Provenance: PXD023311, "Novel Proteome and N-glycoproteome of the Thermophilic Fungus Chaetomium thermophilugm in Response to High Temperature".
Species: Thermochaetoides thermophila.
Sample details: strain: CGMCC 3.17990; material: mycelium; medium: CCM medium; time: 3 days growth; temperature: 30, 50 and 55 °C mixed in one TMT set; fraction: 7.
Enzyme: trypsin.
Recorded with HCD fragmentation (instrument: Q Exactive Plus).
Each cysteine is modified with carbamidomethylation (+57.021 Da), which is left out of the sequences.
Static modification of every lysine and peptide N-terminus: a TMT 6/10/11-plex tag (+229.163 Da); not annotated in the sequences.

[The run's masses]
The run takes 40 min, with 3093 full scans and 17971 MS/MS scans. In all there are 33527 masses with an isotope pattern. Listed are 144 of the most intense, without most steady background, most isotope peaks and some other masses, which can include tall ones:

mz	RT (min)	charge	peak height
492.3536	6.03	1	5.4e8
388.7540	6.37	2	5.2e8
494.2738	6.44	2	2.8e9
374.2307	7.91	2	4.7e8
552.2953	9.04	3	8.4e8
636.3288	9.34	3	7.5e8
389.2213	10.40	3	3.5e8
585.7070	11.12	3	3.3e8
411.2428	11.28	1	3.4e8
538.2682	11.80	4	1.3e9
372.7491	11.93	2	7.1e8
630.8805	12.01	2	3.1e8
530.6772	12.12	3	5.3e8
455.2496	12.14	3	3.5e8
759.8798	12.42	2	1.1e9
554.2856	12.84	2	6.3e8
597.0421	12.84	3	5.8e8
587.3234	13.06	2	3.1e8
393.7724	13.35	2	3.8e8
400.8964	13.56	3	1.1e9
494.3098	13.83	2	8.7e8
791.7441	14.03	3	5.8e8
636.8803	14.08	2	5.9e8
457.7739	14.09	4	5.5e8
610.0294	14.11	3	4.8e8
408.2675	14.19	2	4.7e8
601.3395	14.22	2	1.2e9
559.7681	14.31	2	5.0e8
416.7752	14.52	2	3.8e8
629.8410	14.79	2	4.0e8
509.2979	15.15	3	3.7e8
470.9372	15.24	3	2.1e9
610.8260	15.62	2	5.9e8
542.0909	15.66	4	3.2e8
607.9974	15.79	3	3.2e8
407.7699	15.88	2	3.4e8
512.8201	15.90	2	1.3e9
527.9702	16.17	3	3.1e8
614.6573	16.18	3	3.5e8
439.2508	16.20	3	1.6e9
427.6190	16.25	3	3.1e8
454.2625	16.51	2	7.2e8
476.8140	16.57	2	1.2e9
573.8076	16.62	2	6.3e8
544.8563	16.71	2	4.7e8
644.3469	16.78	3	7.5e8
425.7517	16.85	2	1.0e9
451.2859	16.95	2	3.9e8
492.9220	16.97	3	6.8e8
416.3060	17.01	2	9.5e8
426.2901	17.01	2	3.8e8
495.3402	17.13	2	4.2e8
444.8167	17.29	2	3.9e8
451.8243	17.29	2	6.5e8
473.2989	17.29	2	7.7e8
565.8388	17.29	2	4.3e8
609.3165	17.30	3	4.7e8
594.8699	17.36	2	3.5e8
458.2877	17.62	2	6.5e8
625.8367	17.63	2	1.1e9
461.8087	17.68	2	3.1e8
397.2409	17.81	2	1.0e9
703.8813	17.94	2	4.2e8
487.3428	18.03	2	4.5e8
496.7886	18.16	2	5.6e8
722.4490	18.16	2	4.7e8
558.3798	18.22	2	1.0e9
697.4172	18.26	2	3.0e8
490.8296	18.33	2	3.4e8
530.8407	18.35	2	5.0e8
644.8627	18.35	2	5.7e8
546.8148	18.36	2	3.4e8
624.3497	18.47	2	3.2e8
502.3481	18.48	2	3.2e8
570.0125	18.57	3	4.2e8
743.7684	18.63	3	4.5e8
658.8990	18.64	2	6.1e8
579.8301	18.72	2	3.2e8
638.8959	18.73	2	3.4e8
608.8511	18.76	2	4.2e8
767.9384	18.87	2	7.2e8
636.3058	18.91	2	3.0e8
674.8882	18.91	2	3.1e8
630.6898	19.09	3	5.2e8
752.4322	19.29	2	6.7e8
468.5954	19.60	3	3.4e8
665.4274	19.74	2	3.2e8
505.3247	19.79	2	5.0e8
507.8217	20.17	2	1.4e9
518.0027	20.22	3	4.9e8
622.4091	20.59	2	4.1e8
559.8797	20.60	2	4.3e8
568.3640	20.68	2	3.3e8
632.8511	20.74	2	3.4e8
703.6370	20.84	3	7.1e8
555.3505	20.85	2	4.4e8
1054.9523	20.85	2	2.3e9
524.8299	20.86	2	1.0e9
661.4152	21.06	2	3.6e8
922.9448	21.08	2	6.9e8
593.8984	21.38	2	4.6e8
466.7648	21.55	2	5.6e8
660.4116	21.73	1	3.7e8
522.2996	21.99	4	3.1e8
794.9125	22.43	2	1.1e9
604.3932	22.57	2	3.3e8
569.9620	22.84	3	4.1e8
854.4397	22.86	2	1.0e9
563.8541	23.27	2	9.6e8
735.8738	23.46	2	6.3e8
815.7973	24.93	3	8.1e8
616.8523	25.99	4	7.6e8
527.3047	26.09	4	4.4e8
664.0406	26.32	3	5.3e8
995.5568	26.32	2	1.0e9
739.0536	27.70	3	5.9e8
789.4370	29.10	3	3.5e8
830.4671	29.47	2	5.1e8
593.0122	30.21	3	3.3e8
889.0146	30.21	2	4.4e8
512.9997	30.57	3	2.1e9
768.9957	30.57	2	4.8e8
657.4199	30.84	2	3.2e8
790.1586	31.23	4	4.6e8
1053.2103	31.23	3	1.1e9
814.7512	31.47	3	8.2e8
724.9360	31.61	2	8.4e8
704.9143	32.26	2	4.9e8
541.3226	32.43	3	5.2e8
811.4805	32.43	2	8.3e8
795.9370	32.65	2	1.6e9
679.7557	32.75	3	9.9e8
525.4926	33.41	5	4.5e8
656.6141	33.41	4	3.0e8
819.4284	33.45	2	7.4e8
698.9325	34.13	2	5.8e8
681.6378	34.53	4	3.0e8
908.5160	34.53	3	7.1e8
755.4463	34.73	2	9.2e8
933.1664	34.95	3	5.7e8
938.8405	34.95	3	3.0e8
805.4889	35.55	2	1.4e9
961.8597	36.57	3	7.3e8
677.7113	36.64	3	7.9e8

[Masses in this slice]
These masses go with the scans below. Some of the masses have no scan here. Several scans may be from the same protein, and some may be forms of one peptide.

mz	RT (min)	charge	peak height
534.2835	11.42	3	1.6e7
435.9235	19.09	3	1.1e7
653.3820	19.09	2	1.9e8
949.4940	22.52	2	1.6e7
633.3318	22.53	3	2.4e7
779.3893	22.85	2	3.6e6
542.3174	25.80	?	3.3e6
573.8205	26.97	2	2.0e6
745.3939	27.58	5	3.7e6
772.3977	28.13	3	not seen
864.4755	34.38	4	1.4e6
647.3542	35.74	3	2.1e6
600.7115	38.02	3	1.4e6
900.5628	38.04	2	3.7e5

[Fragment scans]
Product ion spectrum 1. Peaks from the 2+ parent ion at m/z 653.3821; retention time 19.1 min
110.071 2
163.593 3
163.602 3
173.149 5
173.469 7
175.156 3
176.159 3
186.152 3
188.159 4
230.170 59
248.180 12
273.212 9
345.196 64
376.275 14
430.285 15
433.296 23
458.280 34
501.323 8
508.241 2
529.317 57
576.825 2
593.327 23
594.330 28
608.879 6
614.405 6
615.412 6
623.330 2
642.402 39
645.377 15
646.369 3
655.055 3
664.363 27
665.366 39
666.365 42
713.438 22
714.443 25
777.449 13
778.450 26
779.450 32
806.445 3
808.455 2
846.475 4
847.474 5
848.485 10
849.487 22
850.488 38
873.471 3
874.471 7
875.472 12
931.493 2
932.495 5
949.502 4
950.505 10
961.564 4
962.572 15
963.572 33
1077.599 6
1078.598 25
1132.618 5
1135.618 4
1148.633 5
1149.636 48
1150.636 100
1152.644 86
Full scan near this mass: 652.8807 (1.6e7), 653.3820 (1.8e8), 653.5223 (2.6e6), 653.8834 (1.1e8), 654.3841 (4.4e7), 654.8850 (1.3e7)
Possible sequences:
1) DLALACGK | 0.99
Source protein: Isocitrate dehydrogenase [NADP] (CTHT_0046180, G0S9K2, Chaetomium thermophilum)
Ions assigned: 345.196 = b1+, 230.170 = whole tag, 529.317 = b3+, 642.402 = b4+, 458.280 = b2+, 664.363 = y4+, 433.296 = y2+, 593.327 = y3+, 713.438 = b5+, 430.285 = a2+, 376.275 = y1+, 777.449 = y5+, 848.485 = y6+, 501.323 = a3+, 614.405 = a4+, 961.564 = y7+, 873.471 = b6+

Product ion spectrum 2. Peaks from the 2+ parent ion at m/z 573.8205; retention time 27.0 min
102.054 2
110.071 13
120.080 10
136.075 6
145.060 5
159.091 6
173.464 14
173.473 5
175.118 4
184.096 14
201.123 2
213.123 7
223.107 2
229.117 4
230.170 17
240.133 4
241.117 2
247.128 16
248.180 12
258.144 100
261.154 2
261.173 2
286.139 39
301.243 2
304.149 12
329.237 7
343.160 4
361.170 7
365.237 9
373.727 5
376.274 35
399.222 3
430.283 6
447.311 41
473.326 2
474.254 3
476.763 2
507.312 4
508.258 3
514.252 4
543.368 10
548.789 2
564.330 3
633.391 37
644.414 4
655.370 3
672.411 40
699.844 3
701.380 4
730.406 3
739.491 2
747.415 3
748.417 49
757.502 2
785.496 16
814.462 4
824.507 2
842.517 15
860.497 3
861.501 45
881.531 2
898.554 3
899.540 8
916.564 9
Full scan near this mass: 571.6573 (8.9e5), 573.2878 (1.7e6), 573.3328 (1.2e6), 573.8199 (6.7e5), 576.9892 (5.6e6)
Possible sequences: no confident match

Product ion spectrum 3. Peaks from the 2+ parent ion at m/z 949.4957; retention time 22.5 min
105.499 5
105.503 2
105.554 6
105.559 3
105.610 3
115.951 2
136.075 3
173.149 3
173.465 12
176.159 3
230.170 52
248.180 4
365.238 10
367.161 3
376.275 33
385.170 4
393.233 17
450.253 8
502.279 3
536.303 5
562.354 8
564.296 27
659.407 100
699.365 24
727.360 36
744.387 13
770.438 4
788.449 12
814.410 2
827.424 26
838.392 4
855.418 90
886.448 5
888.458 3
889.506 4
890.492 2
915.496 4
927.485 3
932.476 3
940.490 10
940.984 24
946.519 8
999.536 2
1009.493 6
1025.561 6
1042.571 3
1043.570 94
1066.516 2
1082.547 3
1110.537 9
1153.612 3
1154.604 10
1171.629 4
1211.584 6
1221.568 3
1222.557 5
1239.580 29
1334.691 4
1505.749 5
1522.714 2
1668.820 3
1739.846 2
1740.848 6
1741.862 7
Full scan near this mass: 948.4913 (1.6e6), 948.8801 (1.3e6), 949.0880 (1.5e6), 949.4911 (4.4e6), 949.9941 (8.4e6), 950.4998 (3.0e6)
Possible sequences:
1) YGNYQPGTEPWK | 0.99
Source protein: Rab GDP dissociation inhibitor (CTHT_0029670, G0S8F2, Chaetomium thermophilum)
Ions assigned: 659.407 = y3+, 1043.570 = y7+, 855.418 = b5+, 230.170 = whole tag, 727.360 = b4+, 376.275 = y1+, 1239.580 = b9+, 564.296 = b3+, 827.424 = a5+, 940.984 = prec-NH3++, 699.365 = a4+, 393.233 = b1+, 788.449 = y4+, 1154.604 = y8-NH3+, 365.238 = a1+, 940.490 = prec-H2O++, 1110.537 = b8+, 946.519 = y6+, 562.354 = y2+, 450.253 = b2+, 1025.561 = y7-H2O+, 1009.493 = b7+, 1211.584 = a9+, 1222.557 = b9-NH3+, 1505.749 = y11+, 536.303 = a3+, 770.438 = y4-H2O+, 1334.691 = y9+, 385.170 = internal PGTE, 1171.629 = y8+, 838.392 = b5-NH3+, 1153.612 = y8-H2O+, 1082.547 = a8+, 1221.568 = b9-H2O+, 136.075 = immonium Y, 1522.714 = b11+

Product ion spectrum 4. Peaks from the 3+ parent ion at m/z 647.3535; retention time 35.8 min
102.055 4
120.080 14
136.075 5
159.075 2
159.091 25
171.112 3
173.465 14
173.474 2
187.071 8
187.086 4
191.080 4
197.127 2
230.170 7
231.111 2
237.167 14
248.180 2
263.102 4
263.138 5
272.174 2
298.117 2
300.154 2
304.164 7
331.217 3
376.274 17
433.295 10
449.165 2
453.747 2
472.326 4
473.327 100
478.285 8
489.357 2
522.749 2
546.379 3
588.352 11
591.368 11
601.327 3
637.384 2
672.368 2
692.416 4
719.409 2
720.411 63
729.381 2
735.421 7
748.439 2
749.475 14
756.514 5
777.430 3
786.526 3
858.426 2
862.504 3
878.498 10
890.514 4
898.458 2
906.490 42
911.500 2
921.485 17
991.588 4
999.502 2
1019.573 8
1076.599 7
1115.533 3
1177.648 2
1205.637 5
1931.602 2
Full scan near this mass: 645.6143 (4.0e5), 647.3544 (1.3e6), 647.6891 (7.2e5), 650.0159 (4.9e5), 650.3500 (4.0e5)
Possible sequences:
1) TFIEWIGQ[Deamidated]FDPK | 0.99
Source protein: Rab GDP dissociation inhibitor (CTHT_0029670, G0S8F2, Chaetomium thermophilum)
Ions assigned: 473.327 = y2+, 720.411 = b4+, 906.490 = b5+, 159.091 = immonium W, 376.274 = y1+, 921.485 = y6+, 237.167 = y2++, 120.080 = immonium F, 588.352 = y3+, 591.368 = b3+, 878.498 = a5+, 187.071 = internal GQ[Deamidated], 1019.573 = b6+, 478.285 = b2+, 735.421 = y4+, 1076.599 = b7+, 230.170 = whole tag, 1205.637 = b8+, 263.102 = internal FD, 102.055 = immonium E, 692.416 = a4+, 171.112 = internal IG, 331.217 = b1+, 300.154 = internal IGQ[Deamidated], 159.075 = internal GQ[Deamidated]-CO, 449.165 = internal GQ[Deamidated]FD, 1177.648 = a8+

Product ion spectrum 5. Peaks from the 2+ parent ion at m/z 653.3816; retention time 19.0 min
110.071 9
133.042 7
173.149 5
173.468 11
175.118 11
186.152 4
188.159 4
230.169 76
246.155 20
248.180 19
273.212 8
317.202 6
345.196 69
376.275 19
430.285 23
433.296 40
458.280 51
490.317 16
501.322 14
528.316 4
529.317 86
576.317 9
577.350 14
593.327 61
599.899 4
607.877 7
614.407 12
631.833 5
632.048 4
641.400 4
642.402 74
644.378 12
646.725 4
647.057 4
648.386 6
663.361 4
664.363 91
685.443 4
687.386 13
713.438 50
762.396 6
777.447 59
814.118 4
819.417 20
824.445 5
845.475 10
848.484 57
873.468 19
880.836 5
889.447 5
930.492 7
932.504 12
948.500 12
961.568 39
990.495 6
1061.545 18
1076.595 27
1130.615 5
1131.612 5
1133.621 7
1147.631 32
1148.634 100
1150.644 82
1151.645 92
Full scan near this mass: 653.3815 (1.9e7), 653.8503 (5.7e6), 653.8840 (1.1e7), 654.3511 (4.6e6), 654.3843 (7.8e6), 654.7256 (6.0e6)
The same precursor as scan 1 and at about the same time. The peaks in common include that scan's b6+, y1+, y2+, y3+, y4+, y5+, y6+ and y7+.
Possible sequences:
1) DLALACGK | 0.99
Source protein: Isocitrate dehydrogenase [NADP] (CTHT_0046180, G0S9K2, Chaetomium thermophilum)
Ions assigned: 664.363 = y4+, 529.317 = b3+, 230.169 = whole tag, 642.402 = b4+, 345.196 = b1+, 593.327 = y3+, 777.447 = y5+, 848.484 = y6+, 458.280 = b2+, 713.438 = b5+, 433.296 = y2+, 961.568 = y7+, 430.285 = a2+, 873.468 = b6+, 376.275 = y1+, 501.322 = a3+, 644.378 = prec-H2O++, 614.407 = a4+, 845.475 = a6+, 133.042 = immonium C(cam), 930.492 = b7+, 317.202 = a1+, 685.443 = a5+
Apparently also in the isolation window: STSAWGLEAR, charge 2, m/z 653.85; its peaks: 175.118 = y1+, 246.155 = y2+, 576.317 = b4+, 762.396 = b5+, 819.417 = b6+, 889.447 = y8+, 932.504 = b7+, 990.495 = y9+, 1061.545 = b8+

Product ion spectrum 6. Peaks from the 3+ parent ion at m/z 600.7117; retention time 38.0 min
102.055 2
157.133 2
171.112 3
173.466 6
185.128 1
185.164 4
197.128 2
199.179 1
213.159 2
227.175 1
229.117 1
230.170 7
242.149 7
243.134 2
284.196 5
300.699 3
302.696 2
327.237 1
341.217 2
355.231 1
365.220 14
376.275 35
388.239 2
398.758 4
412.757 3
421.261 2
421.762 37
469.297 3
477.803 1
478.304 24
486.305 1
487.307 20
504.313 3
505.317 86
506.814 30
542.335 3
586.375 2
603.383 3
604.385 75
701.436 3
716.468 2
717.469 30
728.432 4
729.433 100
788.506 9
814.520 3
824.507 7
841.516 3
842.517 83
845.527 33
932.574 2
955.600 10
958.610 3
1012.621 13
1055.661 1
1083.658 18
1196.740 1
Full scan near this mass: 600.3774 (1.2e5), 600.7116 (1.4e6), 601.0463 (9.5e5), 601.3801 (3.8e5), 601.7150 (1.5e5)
Possible sequences:
1) SAVLELLGALVEK | 0.99
Source protein: Siroheme synthase (CTHT_0064790, G0SG25, Chaetomium thermophilum)
Ions assigned: 729.433 = b5+, 505.317 = y2+, 842.517 = b6+, 604.385 = y3+, 376.275 = y1+, 845.527 = y6+, 717.469 = y4+, 487.307 = b3+, 1083.658 = b9+, 1012.621 = b8+, 955.600 = b7+, 788.506 = y5+, 824.507 = b6-H2O+, 242.149 = internal LGA, 230.170 = whole tag, 284.196 = internal AVL, 185.164 = internal VL-CO, 958.610 = y7+, 469.297 = b3-H2O+, 814.520 = a6+, 701.436 = a5+, 171.112 = internal AV, 102.055 = immonium E, 243.134 = internal LE, 213.159 = internal VL, 388.239 = b2+, 586.375 = y3-H2O+, 302.696 = y3++, 341.217 = internal GALV, 157.133 = internal AL-CO, 227.175 = internal LL, 185.128 = internal AL, 1196.740 = b10+, 229.117 = internal VE, 199.179 = internal LL-CO, 1055.661 = a9+, 355.231 = internal LLGA

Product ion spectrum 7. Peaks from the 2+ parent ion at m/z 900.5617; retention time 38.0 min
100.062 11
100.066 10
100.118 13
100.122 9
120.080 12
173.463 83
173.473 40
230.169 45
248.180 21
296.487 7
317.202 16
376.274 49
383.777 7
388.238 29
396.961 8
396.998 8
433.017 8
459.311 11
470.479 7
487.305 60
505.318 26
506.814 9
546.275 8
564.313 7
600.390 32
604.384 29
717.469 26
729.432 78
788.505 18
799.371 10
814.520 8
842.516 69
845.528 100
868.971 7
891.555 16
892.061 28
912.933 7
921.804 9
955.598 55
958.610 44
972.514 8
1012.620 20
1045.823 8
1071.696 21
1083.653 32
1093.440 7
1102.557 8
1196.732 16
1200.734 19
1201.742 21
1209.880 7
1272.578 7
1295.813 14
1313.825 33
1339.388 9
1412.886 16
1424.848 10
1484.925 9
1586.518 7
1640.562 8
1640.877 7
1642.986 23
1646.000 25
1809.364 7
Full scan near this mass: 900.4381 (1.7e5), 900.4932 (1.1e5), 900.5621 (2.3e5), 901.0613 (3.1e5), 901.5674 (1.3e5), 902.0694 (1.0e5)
The same neutral mass as scan 6, at another charge and at about the same time. The peaks in common include that scan's b10+, y1+, y2+, y3+, y4+, y5+, y6+ and y7+.
Possible sequences:
1) SAVLELLGALVEK | 0.99
Source protein: Siroheme synthase (CTHT_0064790, G0SG25, Chaetomium thermophilum)
Ions assigned: 845.528 = y6+, 729.432 = b5+, 842.516 = b6+, 487.305 = b3+, 955.598 = b7+, 376.274 = y1+, 230.169 = whole tag, 958.610 = y7+, 1313.825 = y10+, 600.390 = b4+, 1083.653 = b9+, 388.238 = b2+, 604.384 = y3+, 892.061 = prec-H2O++ isotope, 505.318 = y2+, 717.469 = y4+, 1201.742 = y9+ isotope, 1071.696 = y8+, 1012.620 = b8+, 1200.734 = y9+, 788.505 = y5+, 1412.886 = y11+, 1196.732 = b10+, 317.202 = b1+, 891.555 = prec-H2O++, 1295.813 = b11+, 459.311 = a3+, 1424.848 = b12+, 814.520 = a6+

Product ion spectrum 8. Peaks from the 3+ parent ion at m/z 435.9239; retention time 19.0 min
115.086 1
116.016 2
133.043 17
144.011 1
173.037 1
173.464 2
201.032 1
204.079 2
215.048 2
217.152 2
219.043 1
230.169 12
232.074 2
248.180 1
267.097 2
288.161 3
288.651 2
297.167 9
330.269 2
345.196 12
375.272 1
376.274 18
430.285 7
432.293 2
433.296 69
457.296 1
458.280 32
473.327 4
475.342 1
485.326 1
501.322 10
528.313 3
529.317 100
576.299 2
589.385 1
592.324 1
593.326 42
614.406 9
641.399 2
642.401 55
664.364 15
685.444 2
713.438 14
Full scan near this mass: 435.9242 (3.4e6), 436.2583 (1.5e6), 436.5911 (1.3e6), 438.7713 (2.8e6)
The same neutral mass as scan 1, in a different charge state and at about the same time. Shared peaks include that scan's b2+, b3+, b4+, b5+, y1+, y2+, y3+ and y4+.
Possible sequences:
1) DLALACGK | 0.99
Source protein: Isocitrate dehydrogenase [NADP] (CTHT_0046180, G0S9K2, Chaetomium thermophilum)
Ions assigned: 529.317 = b3+, 433.296 = y2+, 642.401 = b4+, 593.326 = y3+, 458.280 = b2+, 376.274 = y1+, 133.043 = immonium C(cam), 664.364 = y4+, 713.438 = b5+, 345.196 = b1+, 230.169 = whole tag, 501.322 = a3+, 614.406 = a4+, 297.167 = y3++, 430.285 = a2+, 685.444 = a5+, 576.299 = y3-NH3+, 204.079 = internal AC-CO, 232.074 = internal AC, 217.152 = y2++, 288.651 = y3-NH3++

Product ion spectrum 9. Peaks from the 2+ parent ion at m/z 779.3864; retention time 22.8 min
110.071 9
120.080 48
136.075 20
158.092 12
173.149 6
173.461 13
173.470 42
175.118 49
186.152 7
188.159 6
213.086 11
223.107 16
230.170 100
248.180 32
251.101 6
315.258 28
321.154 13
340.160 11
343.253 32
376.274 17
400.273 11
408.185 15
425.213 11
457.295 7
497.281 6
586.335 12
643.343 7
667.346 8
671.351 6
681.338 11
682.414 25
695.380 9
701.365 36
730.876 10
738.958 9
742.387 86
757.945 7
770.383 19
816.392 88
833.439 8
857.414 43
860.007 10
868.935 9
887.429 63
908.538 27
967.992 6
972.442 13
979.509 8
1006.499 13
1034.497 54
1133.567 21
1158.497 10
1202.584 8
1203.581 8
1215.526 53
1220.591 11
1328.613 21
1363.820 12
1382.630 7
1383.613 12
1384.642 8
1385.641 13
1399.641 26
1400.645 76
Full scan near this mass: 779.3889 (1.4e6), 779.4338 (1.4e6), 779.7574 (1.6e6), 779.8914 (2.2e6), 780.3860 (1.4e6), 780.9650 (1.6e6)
Possible sequences:
1) LGGEDDAFVSYR | 0.99
Source protein: Trafficking protein particle complex subunit (CTHT_0023180, G0S4Q7, Chaetomium thermophilum)
Ions assigned: 230.170 = whole tag, 816.392 = b6+, 742.387 = y6+, 887.429 = b7+, 1034.497 = b8+, 1215.526 = y11+, 175.118 = y1+, 120.080 = immonium F, 857.414 = y7+, 701.365 = b5+, 343.253 = b1+, 315.258 = a1+, 1133.567 = b9+, 136.075 = immonium Y, 770.383 = prec-H2O++, 223.107 = internal SY-CO, 408.185 = y3-NH3+, 972.442 = y8+, 321.154 = y2-NH3+, 1006.499 = a8+, 586.335 = b4+, 158.092 = y1-NH3+, 1220.591 = b10+, 425.213 = y3+, 400.273 = b2+, 1158.497 = y10+, 1203.581 = b10-H2O+ isotope, 1202.584 = b10-H2O+, 457.295 = b3+, 251.101 = internal SY, 671.351 = y5+

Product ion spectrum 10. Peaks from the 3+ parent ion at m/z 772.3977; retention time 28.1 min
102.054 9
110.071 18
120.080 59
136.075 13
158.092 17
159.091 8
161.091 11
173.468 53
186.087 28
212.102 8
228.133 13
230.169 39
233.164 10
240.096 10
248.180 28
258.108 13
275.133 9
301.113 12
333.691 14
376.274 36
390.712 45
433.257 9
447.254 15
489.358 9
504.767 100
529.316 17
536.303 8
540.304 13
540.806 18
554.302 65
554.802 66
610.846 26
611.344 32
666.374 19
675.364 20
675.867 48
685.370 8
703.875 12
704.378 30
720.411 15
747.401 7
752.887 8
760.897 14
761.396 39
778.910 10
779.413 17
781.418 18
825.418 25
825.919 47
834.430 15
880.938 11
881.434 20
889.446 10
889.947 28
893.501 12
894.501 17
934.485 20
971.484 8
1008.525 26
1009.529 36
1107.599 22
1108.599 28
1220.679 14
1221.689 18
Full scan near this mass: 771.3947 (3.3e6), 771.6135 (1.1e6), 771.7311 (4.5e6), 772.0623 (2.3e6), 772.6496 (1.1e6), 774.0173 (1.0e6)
Possible sequences: unidentified

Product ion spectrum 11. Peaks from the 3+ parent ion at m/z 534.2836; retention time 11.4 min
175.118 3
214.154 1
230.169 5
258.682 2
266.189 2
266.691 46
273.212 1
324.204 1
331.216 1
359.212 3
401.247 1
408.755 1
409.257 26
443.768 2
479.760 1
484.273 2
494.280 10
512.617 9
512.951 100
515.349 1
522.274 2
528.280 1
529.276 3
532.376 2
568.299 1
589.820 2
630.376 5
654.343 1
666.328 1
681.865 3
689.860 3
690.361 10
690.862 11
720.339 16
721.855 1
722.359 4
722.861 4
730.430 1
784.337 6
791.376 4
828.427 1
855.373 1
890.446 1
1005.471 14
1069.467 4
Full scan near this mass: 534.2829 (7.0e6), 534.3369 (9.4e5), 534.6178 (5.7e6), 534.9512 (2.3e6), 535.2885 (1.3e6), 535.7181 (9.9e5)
Possible sequences:
1) EYM[Oxidation]DAVDKR | 0.99
Source protein: Isocitrate dehydrogenase [NADP] (CTHT_0046180, G0S9K2, Chaetomium thermophilum)
Ions assigned: 512.951 = prec-CH4SO+++, 266.691 = y2++, 409.257 = y5++, 720.339 = b4-CH4SO+, 1005.471 = b7-CH4SO+, 494.280 = a2+, 784.337 = b4+, 230.169 = whole tag, 630.376 = y3-NH3+, 1069.467 = b7+, 791.376 = b5-CH4SO+, 175.118 = y1+, 359.212 = b1+, 522.274 = b2+, 532.376 = y2+, 515.349 = y2-NH3+, 324.204 = y3++, 855.373 = b5+, 331.216 = a1+, 528.280 = prec-H2O+++, 890.446 = b6-CH4SO+

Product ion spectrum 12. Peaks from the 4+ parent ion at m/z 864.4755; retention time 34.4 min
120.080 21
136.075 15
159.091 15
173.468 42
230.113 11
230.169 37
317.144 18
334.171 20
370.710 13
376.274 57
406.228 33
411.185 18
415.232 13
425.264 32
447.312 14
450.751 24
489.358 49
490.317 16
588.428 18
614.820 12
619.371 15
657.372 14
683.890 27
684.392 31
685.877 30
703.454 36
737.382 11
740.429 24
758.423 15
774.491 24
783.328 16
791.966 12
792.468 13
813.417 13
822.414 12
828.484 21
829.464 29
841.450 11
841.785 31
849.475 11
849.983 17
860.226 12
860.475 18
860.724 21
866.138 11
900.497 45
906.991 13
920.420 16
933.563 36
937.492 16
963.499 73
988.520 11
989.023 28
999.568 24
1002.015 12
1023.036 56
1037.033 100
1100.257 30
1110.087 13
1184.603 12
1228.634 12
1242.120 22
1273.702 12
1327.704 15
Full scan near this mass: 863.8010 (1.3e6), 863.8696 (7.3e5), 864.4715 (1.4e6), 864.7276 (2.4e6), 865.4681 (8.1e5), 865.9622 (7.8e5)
Possible sequences:
1) FKDIFQELYDN[Deamidated]EYKPLFEAK | 0.98
Source protein: Isocitrate dehydrogenase [NADP] (CTHT_0046180, G0S9K2, Chaetomium thermophilum)
Ions assigned: 376.274 = y1+, 230.169 = whole tag, 933.563 = y6+, 425.264 = b3++, 841.785 = b14+++ isotope, 684.392 = b7++ isotope, 683.890 = b7++, 740.429 = b8++, 120.080 = immonium F, 860.724 = prec-NH3++++ 2nd isotope, 860.475 = prec-NH3++++ isotope, 849.983 = y10++ isotope, 619.371 = b6++, 136.075 = immonium Y, 447.312 = y2+, 792.468 = y9++ isotope, 906.991 = y11++, 791.966 = y9++, 860.226 = prec-NH3++++, 988.520 = y12++, 849.475 = y10++, 841.450 = b14+++

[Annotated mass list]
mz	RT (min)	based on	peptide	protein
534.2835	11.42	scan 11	EYM[Oxidation]DAVDKR	Isocitrate dehydrogenase [NADP] (G0S9K2)
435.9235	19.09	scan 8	DLALACGK	Isocitrate dehydrogenase [NADP] (G0S9K2)
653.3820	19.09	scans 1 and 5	DLALACGK	Isocitrate dehydrogenase [NADP] (G0S9K2)
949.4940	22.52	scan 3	YGNYQPGTEPWK	Rab GDP dissociation inhibitor (G0S8F2)
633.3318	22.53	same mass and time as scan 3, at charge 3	YGNYQPGTEPWK	Rab GDP dissociation inhibitor (G0S8F2)
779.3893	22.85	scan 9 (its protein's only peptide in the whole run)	LGGEDDAFVSYR	Trafficking protein particle complex subunit (G0S4Q7) (rests on one peptide)
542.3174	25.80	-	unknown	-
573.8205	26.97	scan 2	unknown	-
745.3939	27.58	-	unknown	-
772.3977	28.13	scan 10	unknown	-
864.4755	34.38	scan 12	FKDIFQELYDN[Deamidated]EYKPLFEAK	Isocitrate dehydrogenase [NADP] (G0S9K2)
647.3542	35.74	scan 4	TFIEWIGQ[Deamidated]FDPK	Rab GDP dissociation inhibitor (G0S8F2)
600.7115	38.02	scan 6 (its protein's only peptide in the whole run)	SAVLELLGALVEK	Siroheme synthase (G0SG25) (rests on one peptide)
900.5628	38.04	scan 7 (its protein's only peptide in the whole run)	SAVLELLGALVEK	Siroheme synthase (G0SG25) (rests on one peptide)

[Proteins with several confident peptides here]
- Scans 1, 5, 8, 11 and 12: 3 peptides of Isocitrate dehydrogenase [NADP] (CTHT_0046180, G0S9K2, Chaetomium thermophilum). These scans cover residues 291-310, 444-451 and 462-470 of its 482 residues.
- Scans 3 and 4: 2 peptides of Rab GDP dissociation inhibitor (CTHT_0029670, G0S8F2, Chaetomium thermophilum). These scans cover residues 59-70 and 152-163 of its 465 residues.